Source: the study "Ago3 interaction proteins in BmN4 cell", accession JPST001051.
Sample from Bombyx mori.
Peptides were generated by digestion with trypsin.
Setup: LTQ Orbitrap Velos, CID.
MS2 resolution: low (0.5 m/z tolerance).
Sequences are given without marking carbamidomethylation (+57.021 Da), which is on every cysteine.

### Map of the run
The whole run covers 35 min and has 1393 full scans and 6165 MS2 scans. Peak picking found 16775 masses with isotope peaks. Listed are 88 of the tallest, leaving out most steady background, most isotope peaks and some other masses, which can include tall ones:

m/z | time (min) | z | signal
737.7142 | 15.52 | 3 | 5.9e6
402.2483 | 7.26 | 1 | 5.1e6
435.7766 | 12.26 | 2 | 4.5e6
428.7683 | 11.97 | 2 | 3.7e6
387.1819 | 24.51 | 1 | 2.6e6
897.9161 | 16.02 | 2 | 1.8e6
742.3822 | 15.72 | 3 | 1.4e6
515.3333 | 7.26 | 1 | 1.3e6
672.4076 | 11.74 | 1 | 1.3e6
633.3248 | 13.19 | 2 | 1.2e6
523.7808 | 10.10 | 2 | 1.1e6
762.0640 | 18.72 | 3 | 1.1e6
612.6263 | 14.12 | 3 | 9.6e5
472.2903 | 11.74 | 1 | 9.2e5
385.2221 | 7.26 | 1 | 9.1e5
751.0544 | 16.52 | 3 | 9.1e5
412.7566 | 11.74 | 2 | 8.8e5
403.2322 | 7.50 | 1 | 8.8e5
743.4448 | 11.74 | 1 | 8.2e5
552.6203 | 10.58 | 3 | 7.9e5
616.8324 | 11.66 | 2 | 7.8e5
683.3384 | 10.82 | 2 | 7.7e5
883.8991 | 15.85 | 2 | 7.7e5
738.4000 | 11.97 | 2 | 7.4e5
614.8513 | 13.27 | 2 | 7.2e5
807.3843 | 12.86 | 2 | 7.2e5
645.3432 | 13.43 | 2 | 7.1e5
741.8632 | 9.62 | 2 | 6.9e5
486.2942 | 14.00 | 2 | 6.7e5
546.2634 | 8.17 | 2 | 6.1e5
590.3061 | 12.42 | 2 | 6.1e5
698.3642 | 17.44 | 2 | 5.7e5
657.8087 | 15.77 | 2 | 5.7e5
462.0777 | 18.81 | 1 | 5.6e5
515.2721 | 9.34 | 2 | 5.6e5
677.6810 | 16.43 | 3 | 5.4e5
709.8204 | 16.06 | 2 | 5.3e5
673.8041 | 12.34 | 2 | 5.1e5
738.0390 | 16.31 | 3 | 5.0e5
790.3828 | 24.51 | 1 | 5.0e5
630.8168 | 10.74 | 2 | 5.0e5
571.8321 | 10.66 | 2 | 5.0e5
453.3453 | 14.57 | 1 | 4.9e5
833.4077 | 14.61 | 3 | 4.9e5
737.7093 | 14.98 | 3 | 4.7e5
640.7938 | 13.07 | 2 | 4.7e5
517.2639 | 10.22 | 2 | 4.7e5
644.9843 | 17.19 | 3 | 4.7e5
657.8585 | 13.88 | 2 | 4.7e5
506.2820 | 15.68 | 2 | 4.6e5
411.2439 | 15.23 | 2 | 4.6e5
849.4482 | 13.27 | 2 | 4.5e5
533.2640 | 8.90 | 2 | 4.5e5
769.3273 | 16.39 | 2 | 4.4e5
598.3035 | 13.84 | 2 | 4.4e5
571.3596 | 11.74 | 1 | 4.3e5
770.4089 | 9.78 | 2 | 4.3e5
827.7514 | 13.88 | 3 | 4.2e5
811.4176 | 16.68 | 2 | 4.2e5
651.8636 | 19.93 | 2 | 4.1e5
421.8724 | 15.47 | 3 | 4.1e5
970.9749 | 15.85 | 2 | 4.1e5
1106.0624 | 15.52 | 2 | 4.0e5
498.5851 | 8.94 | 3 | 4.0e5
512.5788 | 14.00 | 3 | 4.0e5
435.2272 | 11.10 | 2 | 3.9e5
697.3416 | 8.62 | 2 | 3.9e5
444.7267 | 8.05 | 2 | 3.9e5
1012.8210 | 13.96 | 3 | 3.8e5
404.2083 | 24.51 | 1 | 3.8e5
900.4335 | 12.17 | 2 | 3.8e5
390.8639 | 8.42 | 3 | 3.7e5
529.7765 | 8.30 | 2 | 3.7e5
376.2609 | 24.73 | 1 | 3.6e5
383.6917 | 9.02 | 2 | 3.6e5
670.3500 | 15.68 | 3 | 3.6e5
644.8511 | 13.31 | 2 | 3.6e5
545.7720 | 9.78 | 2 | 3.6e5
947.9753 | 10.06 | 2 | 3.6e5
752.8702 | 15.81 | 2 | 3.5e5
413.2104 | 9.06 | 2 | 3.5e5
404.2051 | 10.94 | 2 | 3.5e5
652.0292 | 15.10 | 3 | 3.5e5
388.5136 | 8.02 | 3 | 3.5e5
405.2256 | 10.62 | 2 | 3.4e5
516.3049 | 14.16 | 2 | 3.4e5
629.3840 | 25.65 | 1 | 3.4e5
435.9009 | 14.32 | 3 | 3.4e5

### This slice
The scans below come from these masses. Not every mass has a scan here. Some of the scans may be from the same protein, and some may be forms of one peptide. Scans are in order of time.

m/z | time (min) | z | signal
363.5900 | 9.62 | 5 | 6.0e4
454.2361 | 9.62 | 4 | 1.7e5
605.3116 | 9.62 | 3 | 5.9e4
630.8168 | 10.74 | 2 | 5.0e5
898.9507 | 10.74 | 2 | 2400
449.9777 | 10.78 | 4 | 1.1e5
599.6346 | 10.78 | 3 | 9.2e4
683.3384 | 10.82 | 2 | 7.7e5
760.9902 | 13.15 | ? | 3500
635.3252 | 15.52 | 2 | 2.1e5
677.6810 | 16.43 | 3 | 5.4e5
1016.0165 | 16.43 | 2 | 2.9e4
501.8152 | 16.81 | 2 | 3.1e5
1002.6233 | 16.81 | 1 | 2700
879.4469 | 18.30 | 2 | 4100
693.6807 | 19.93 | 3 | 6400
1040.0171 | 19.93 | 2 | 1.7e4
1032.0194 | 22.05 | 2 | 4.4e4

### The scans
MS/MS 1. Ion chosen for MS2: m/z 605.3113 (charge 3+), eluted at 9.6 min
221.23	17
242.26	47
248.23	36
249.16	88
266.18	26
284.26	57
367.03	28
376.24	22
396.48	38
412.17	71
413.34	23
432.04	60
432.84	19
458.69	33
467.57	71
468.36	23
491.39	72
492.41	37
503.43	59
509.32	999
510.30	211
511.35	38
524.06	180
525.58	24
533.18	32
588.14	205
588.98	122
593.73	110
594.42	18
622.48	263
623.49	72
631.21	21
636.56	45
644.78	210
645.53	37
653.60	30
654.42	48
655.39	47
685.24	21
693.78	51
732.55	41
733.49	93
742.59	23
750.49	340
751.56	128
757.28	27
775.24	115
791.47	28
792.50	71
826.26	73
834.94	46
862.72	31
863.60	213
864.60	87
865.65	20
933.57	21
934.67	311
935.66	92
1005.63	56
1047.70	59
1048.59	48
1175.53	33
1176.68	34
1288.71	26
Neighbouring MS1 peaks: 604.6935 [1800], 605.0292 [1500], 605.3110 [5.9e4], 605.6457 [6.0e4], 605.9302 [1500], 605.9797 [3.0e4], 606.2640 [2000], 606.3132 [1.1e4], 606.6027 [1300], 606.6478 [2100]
Peptide call: QHYNEHAAIQIPQHK
Estimated probability: 99%
Peak labels: 248.23 b2-H2O, 249.16 b2-NH3, 284.26 y2, 491.39 y4-H2O, 503.43 y9++, 509.32 y4, 510.30 y4 iso1, 524.06 b9-H2O++, 588.14 b10-H2O++, 622.48 y5, 623.49 y5 iso1, 636.56 y11++, 644.78 b11-H2O++ or b11-NH3++, 653.60 b11++, 654.42 b5-H2O, 732.55 y6-H2O, 733.49 y6-NH3, 750.49 y6, 751.56 y6 iso1, 775.24 y13++, 791.47 b6-H2O, 863.60 y7, 864.60 y7 iso1, 934.67 y8, 935.66 y8 iso1, 1005.63 y9, 1288.71 b11-NH3

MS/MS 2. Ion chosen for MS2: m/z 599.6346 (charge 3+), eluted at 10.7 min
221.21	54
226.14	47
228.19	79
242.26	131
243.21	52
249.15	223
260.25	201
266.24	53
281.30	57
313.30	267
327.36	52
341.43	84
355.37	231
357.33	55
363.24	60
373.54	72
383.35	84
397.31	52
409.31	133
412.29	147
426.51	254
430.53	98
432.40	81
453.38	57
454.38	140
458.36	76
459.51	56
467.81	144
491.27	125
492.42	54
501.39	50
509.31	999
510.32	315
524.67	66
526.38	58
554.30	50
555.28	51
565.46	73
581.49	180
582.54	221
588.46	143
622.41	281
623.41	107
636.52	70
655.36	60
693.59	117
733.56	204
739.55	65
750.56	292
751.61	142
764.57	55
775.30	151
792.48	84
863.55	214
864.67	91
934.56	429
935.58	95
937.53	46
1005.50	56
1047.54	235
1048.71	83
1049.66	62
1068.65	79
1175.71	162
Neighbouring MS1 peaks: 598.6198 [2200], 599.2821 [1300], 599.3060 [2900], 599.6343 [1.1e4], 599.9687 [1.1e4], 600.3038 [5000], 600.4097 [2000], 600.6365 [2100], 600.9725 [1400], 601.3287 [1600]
Compared with scan 1, this peptide measures about 17.03 Da lighter. Shared peaks include that scan's y4, y5, y6, y7, y8 and y9.
Peptide call: [-17.0265]-QHYNEHAAIQIPQHK
Estimated probability: 99%
Peak labels: 221.21 a2, 249.15 b2, 266.24 y2-H2O, 412.29 y3, 430.53 b11+++, 432.40 b7++ or y7++, 467.81 y8++ or b8++, 491.27 y4-H2O, 492.42 y4-H2O iso1, 509.31 y4, 510.32 y4 iso1, 526.38 b4, 588.46 b10++, 622.41 y5, 623.41 y5 iso1, 655.36 b5, 693.59 y12++ or b12++, 750.56 y6, 751.61 y6 iso1, 775.30 b6-NH3 or y13++, 792.48 b6, 863.55 y7, 864.67 y7 iso1, 934.56 y8, 935.58 y8 iso1, 1005.50 y9, 1047.54 b9, 1048.71 b9 iso1, 1175.71 b10

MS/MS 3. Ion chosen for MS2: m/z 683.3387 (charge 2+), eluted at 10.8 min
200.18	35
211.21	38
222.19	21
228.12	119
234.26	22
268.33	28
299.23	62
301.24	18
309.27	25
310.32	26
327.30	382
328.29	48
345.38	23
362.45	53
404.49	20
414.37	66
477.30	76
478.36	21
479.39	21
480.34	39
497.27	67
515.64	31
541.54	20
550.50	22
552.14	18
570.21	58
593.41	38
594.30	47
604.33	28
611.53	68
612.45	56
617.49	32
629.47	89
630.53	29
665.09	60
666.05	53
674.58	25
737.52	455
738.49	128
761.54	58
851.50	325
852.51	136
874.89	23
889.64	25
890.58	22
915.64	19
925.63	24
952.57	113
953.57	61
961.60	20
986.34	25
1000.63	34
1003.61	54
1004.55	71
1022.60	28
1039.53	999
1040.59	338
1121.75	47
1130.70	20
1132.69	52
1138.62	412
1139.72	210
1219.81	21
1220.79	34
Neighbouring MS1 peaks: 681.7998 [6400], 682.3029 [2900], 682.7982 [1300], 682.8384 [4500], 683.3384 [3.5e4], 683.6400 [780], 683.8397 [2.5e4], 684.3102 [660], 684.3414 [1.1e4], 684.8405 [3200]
Peptide call: NLVSTNPYDQSK
Estimated probability: 99%
Peak labels: 200.18 a2, 211.21 b2-NH3, 228.12 b2, 234.26 y2, 299.23 a3, 309.27 b3-H2O, 310.32 b3-NH3, 327.30 b3, 414.37 b4, 477.30 y4, 478.36 y4 iso1, 497.27 b5-H2O, 629.47 b6, 630.53 b6 iso1, 737.52 y6, 738.49 y6 iso1, 851.50 y7, 852.51 y7 iso1, 889.64 b8, 952.57 y8, 953.57 y8 iso1, 1004.55 b9, 1022.60 y9-NH3, 1039.53 y9, 1040.59 y9 iso1, 1132.69 b10, 1138.62 y10, 1139.72 y10 iso1

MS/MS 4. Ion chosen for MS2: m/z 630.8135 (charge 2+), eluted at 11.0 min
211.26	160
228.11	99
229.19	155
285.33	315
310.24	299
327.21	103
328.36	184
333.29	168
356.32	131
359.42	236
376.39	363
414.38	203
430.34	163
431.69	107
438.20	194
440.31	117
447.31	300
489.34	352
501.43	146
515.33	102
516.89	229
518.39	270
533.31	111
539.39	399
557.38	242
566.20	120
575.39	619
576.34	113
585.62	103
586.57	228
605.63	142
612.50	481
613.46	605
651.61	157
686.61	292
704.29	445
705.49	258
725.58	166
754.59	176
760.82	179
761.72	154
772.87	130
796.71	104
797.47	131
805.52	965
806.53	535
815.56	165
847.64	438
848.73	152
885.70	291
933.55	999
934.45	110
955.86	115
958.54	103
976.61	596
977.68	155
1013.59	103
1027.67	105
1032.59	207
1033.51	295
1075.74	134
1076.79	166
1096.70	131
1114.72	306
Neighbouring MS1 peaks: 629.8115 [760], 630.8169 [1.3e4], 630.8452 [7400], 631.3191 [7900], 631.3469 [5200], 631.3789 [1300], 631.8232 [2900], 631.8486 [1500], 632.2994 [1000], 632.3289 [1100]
Peptide call: EVVQTEGANWK
Estimated probability: 90%
Peak labels: 211.26 b2-H2O, 229.19 b2, 310.24 b3-H2O, 328.36 b3, 333.29 y2, 430.34 y3-NH3, 447.31 y3, 516.89 y9++, 518.39 y4, 539.39 b5-H2O, 557.38 b5, 575.39 y5, 576.34 y5 iso1, 704.29 y6, 797.47 b8-NH3, 805.52 y7, 806.53 y7 iso1, 933.55 y8, 934.45 y8 iso1, 1032.59 y9, 1096.70 b10-H2O, 1114.72 b10

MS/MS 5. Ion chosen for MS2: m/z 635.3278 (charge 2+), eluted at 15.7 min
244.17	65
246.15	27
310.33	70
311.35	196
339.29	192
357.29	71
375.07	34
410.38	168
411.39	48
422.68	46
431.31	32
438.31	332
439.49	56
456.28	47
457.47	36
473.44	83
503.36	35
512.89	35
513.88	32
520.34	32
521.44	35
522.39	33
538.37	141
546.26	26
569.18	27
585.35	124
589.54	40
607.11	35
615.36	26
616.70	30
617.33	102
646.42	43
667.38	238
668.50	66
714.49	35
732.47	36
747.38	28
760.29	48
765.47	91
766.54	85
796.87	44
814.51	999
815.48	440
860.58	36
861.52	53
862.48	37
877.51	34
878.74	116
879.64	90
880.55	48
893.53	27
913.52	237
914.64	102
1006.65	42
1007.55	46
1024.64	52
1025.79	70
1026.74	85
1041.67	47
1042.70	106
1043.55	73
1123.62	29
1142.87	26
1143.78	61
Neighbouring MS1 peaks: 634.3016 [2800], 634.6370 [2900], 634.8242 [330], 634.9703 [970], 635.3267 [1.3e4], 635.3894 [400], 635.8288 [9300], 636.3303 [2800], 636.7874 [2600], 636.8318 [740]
Peptide call: ENIVFEYEVK
Estimated probability: 90%
Peak labels: 244.17 b2, 246.15 y2, 339.29 b3-H2O, 438.31 b4-H2O, 439.49 b4-H2O iso1, 456.28 b4, 520.34 y4-H2O, 538.37 y4, 585.35 b5-H2O, 667.38 y5, 668.50 y5 iso1, 714.49 b6-H2O, 732.47 b6, 814.51 y6, 815.48 y6 iso1, 877.51 b7-H2O, 913.52 y7, 914.64 y7 iso1, 1007.55 b8-NH3, 1024.64 b8, 1026.74 y8

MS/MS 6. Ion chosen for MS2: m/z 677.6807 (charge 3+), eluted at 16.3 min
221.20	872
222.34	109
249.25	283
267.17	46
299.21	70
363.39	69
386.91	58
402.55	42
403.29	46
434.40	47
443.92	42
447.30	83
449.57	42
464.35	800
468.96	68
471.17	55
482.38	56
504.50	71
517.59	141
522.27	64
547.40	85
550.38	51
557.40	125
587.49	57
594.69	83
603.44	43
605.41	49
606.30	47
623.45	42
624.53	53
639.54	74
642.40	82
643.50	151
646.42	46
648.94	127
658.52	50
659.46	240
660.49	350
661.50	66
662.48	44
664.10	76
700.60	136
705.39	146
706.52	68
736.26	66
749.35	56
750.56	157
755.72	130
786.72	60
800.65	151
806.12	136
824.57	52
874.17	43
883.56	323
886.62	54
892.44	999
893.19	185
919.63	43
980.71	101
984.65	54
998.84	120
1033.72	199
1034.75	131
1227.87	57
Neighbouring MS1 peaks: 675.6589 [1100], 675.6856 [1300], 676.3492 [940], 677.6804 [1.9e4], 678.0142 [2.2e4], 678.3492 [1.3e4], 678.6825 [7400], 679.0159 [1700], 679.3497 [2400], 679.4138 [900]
Peptide call: TFDGTTLYVPHELPDAVR
Estimated probability: 99%
Peak labels: 221.20 a2, 249.25 b2, 403.29 b4-H2O, 468.96 y8++, 517.59 y9++, 522.27 b5, 557.40 y5, 605.41 b6-H2O, 623.45 b6, 755.72 y13++, 786.72 b14++, 806.12 y14++, 892.44 y16++, 919.63 y8-NH3, 998.84 b9, 1033.72 y9, 1034.75 y9 iso1

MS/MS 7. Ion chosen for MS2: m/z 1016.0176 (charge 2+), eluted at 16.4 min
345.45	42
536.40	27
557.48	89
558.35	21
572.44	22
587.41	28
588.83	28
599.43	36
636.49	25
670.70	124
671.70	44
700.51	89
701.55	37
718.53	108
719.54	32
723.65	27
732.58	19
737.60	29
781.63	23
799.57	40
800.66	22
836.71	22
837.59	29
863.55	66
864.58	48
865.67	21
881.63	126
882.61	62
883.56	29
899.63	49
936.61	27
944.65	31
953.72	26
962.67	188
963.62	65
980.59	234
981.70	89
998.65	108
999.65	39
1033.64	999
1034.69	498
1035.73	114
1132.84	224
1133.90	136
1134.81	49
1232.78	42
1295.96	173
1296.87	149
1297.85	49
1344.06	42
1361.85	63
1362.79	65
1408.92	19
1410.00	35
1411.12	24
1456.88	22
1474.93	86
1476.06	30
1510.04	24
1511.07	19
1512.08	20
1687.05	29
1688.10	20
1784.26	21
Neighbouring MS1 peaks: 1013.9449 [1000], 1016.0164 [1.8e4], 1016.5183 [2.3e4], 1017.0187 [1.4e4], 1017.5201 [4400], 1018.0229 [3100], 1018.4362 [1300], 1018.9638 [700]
Same neutral mass as scan 6, at another charge and at about the same time. The peaks in common include that scan's b9, y5 and y9.
Peptide call: TFDGTTLYVPHELPDAVR
Estimated probability: 99%
Peak labels: 345.45 y3, 557.48 y5, 558.35 y5 iso1, 670.70 y6, 671.70 y6 iso1, 718.53 b7-H2O, 781.63 y7-H2O, 799.57 y7, 800.66 y7 iso1, 881.63 b8-H2O, 899.63 b8, 936.61 y8, 980.59 b9-H2O, 981.70 b9-H2O iso1, 998.65 b9, 999.65 b9 iso1, 1033.64 y9, 1034.69 y9 iso1, 1132.84 y10, 1133.90 y10 iso1, 1232.78 b11, 1295.96 y11, 1296.87 y11 iso1, 1361.85 b12, 1362.79 b12 iso1, 1408.92 y12, 1456.88 b13-H2O, 1474.93 b13, 1476.06 b13 iso1, 1510.04 y13, 1511.07 y13 iso1, 1687.05 b15, 1688.10 b15 iso1

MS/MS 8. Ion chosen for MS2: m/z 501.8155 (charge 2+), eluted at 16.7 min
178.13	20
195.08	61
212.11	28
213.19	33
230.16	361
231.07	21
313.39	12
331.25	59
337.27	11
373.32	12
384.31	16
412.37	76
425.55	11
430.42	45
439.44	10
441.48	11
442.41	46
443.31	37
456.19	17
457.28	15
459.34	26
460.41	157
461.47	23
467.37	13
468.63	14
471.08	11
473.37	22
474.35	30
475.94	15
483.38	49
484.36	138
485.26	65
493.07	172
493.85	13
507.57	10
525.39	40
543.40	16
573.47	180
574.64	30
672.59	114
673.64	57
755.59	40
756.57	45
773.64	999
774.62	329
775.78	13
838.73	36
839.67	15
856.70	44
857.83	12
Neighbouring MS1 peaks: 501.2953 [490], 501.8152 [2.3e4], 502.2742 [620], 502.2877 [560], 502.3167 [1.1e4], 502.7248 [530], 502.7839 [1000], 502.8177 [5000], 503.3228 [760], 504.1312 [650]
Peptide call: TQTVLSLIK
Estimated probability: 99%
Peak labels: 212.11 b2-H2O, 213.19 b2-NH3, 230.16 b2, 331.25 b3, 412.37 b4-H2O, 430.42 b4, 442.41 y4-H2O, 460.41 y4, 461.47 y4 iso1, 493.07 parent-H2O++, 525.39 b5-H2O, 543.40 b5, 573.47 y5, 574.64 y5 iso1, 672.59 y6, 673.64 y6 iso1, 755.59 y7-H2O, 756.57 y7-NH3, 773.64 y7, 774.62 y7 iso1, 838.73 b8-H2O, 856.70 b8, 857.83 b8 iso1

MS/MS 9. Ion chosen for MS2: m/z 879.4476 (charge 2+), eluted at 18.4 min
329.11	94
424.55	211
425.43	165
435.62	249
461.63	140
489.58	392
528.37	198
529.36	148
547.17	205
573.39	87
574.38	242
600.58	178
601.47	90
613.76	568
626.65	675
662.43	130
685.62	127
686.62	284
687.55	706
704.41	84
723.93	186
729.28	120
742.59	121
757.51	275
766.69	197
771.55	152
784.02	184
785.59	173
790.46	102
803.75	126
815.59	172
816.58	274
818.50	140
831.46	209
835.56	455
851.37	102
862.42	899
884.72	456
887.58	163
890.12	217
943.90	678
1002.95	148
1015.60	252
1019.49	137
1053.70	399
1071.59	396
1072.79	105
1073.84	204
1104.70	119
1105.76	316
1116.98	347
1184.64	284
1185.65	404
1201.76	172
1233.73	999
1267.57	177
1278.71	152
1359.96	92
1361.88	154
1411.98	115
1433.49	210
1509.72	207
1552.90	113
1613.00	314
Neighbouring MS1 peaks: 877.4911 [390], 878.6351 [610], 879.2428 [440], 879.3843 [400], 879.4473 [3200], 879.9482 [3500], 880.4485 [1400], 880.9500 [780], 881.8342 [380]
Peptide call: MTDILIGASVMTTYNK
Estimated probability: 99%
Peak labels: 424.55 y3, 574.38 b5, 626.65 y5, 687.55 b6, 757.51 y6, 815.59 b8, 884.72 b9-H2O, 943.90 y8, 1071.59 y10, 1184.64 y11, 1233.73 b12

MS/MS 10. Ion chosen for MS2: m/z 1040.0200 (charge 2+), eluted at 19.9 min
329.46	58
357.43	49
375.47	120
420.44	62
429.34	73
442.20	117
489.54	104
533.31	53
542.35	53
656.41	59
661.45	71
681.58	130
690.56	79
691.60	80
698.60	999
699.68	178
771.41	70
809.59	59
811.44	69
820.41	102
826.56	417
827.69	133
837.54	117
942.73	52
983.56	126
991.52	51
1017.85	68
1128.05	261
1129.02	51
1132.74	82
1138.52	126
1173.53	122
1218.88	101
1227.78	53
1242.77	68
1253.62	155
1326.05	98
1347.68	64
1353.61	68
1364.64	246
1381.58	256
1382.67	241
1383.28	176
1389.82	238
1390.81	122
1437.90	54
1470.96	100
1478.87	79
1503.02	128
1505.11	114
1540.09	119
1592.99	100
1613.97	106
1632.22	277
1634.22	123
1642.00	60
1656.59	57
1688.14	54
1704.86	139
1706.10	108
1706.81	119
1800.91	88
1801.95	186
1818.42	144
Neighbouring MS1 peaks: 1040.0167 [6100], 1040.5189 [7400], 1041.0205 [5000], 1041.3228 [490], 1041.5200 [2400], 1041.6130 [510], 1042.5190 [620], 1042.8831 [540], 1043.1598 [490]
Peptide call: NYGIEIM[+15.9949]DWDQPLLISR
Estimated probability: 99%
Peak labels: 357.43 y3-H2O, 375.47 y3, 420.44 a4, 681.58 y6-NH3, 690.56 b6, 698.60 y6, 699.68 y6 iso1, 820.41 b7-NH3, 826.56 y7, 827.69 y7 iso1, 837.54 b7, 1138.52 b9, 1242.77 y10, 1253.62 b10, 1353.61 a11, 1364.64 b11-NH3, 1381.58 b11, 1382.67 b11 iso1, 1389.82 y11, 1390.81 y11 iso1, 1478.87 b12, 1503.02 y12, 1613.97 y13-H2O, 1704.86 b14, 1800.91 b15-NH3, 1801.95 y15

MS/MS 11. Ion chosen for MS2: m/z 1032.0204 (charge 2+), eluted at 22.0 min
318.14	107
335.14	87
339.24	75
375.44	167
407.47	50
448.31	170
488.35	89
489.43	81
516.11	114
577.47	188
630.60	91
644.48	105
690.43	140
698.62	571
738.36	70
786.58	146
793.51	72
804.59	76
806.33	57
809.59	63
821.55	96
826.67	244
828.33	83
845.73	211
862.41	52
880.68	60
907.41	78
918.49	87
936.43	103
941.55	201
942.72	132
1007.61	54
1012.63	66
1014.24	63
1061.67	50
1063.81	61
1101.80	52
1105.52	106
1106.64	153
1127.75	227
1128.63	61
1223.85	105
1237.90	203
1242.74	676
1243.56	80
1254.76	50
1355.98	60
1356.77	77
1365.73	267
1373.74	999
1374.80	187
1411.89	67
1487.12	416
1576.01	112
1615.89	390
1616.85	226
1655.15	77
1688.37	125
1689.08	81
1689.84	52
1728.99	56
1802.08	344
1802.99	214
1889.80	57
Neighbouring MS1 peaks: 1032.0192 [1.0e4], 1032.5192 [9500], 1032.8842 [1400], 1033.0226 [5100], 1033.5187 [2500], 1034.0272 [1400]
Against scan 10, this peptide measures about 16.00 Da lighter. Shared peaks include scan 10's b6, y3, y6, y7 and y10. Moved by the same mass: scan 10's b7 to 821.55, b10 to 1237.90, b11 to 1365.73, b14 to 1689.08, y11 to 1373.74.
Peptide call: NYGIEIMDWDQPLLISR
Estimated probability: 99%
Peak labels: 318.14 b3-NH3, 335.14 b3, 375.44 y3, 448.31 b4, 488.35 y4, 577.47 b5, 690.43 b6, 698.62 y6, 793.51 a7, 804.59 b7-NH3, 809.59 y7-NH3, 821.55 b7, 826.67 y7, 918.49 b8-H2O, 936.43 b8, 941.55 y8, 942.72 y8 iso1, 1105.52 b9-NH3, 1127.75 y9, 1128.63 y9 iso1, 1237.90 b10, 1242.74 y10, 1243.56 y10 iso1, 1355.98 y11-H2O, 1356.77 y11-NH3, 1365.73 b11, 1373.74 y11, 1374.80 y11 iso1, 1487.12 y12, 1576.01 b13, 1615.89 y13, 1616.85 y13 iso1, 1689.08 b14, 1728.99 y14, 1802.08 b15, 1802.99 b15 iso1

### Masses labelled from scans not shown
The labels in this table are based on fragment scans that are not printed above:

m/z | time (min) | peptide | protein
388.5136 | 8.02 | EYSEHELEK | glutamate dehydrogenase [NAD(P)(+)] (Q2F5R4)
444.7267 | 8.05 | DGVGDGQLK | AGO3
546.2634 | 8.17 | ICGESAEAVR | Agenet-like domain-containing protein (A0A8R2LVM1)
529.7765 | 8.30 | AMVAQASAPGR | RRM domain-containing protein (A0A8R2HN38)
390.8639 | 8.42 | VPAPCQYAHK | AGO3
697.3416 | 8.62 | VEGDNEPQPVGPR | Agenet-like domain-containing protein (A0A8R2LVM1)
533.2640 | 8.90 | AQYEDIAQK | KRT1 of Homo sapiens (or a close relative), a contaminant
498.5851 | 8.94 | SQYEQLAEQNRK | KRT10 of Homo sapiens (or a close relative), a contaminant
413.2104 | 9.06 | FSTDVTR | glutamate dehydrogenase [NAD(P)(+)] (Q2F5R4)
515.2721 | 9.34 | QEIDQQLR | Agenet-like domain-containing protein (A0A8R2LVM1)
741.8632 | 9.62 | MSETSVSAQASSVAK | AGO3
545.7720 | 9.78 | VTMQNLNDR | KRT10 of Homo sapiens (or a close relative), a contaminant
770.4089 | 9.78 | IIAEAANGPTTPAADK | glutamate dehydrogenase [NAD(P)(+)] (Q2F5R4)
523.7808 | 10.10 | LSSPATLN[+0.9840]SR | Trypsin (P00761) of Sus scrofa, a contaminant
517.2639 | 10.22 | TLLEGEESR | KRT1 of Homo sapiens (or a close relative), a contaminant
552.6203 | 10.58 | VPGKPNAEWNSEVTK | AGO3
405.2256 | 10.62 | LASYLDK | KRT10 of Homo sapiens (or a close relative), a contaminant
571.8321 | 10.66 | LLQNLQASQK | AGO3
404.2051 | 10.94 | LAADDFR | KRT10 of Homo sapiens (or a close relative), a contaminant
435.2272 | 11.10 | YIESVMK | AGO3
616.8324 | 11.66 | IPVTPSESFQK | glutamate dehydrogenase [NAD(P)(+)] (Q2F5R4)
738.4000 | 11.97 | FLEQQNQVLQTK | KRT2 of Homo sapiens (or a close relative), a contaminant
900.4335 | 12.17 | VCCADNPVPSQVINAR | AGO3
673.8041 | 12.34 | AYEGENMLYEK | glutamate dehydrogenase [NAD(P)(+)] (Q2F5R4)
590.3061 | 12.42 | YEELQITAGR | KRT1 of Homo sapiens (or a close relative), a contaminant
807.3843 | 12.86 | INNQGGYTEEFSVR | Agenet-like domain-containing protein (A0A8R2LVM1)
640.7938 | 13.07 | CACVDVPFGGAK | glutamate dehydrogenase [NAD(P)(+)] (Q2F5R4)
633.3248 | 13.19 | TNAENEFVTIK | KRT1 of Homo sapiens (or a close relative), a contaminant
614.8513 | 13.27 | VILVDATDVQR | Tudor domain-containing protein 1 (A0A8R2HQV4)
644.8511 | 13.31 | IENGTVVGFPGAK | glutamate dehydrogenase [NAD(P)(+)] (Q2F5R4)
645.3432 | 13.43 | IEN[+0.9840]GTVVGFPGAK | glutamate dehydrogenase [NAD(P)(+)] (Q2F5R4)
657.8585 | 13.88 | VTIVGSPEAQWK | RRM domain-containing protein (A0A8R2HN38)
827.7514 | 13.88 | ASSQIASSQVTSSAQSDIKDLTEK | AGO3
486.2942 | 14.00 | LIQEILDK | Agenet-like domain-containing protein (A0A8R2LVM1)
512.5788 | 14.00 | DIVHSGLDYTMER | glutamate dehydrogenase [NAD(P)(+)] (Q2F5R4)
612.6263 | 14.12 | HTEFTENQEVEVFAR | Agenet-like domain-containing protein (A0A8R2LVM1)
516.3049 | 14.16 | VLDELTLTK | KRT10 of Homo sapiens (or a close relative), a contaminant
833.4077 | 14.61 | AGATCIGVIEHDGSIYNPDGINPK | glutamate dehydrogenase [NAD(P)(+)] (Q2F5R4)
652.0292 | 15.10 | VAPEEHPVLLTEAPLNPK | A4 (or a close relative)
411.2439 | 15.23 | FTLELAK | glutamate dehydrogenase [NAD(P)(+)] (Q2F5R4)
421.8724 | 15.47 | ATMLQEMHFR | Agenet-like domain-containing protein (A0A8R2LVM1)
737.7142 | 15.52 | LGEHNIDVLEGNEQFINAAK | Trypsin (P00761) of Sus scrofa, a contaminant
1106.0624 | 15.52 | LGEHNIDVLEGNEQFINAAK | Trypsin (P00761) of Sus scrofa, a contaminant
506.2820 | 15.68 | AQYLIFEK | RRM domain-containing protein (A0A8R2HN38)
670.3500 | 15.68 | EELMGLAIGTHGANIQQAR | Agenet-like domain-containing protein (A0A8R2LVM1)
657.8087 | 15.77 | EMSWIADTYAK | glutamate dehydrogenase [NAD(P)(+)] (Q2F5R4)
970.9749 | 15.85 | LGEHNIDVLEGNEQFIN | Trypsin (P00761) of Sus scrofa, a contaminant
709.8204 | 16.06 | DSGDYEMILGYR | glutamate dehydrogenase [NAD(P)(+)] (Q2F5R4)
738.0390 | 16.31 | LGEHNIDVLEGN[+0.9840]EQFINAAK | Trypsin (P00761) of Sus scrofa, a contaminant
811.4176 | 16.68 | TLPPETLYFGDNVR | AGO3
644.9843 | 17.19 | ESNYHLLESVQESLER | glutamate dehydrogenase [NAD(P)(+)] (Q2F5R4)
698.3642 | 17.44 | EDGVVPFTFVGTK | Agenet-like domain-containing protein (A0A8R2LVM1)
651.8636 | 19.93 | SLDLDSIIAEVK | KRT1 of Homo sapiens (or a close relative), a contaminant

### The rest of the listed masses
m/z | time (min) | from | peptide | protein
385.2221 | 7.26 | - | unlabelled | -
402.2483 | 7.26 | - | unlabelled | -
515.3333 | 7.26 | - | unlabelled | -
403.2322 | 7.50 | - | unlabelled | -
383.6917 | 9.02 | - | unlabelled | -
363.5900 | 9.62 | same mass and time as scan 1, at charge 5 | QHYNEHAAIQIPQHK | AGO3
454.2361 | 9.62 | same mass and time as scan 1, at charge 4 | QHYNEHAAIQIPQHK | AGO3
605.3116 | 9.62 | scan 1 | QHYNEHAAIQIPQHK | AGO3
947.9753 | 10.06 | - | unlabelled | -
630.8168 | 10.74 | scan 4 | EVVQTEGANWK | AGO3
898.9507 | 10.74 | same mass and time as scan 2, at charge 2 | [-17.0265]-QHYNEHAAIQIPQHK | AGO3
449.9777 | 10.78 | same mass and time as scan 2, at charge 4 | [-17.0265]-QHYNEHAAIQIPQHK | AGO3
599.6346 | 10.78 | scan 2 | [-17.0265]-QHYNEHAAIQIPQHK | AGO3
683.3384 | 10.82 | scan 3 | NLVSTNPYDQSK | AGO3
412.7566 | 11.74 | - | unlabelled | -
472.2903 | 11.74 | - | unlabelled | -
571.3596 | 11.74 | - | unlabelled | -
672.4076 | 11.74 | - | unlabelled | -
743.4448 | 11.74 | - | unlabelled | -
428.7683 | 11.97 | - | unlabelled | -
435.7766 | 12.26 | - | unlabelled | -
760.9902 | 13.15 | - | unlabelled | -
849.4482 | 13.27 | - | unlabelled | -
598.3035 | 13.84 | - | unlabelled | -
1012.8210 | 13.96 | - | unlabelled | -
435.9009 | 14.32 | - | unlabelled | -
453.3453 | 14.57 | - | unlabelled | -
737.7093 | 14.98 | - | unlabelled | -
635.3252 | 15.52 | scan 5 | ENIVFEYEVK | AGO3
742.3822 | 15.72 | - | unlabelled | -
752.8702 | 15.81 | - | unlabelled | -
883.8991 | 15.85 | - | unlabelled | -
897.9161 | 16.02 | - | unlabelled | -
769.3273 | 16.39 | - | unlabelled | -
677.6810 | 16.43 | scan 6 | TFDGTTLYVPHELPDAVR | AGO3
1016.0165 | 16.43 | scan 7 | TFDGTTLYVPHELPDAVR | AGO3
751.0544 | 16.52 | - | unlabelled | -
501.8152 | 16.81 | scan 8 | TQTVLSLIK | AGO3
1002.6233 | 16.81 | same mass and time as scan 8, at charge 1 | TQTVLSLIK | AGO3
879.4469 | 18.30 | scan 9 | MTDILIGASVMTTYNK | AGO3
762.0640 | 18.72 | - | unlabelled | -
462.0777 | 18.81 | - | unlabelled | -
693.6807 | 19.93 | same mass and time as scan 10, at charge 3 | NYGIEIM[+15.9949]DWDQPLLISR | AGO3
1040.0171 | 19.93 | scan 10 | NYGIEIM[+15.9949]DWDQPLLISR | AGO3
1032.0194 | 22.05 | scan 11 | NYGIEIMDWDQPLLISR | AGO3
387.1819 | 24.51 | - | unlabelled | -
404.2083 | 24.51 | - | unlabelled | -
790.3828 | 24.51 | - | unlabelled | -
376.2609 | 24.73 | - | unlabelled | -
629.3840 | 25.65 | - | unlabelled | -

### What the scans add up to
- Scans 1, 2, 3, 4, 5, 6, 7, 8, 9, 10 and 11: 8 peptides of Piwi-like protein Ago3 (AGO3, A9ZSZ2). These scans cover residues 189-198, 224-253, 292-306, 337-356, 359-374 and 412-428 of its 926 residues.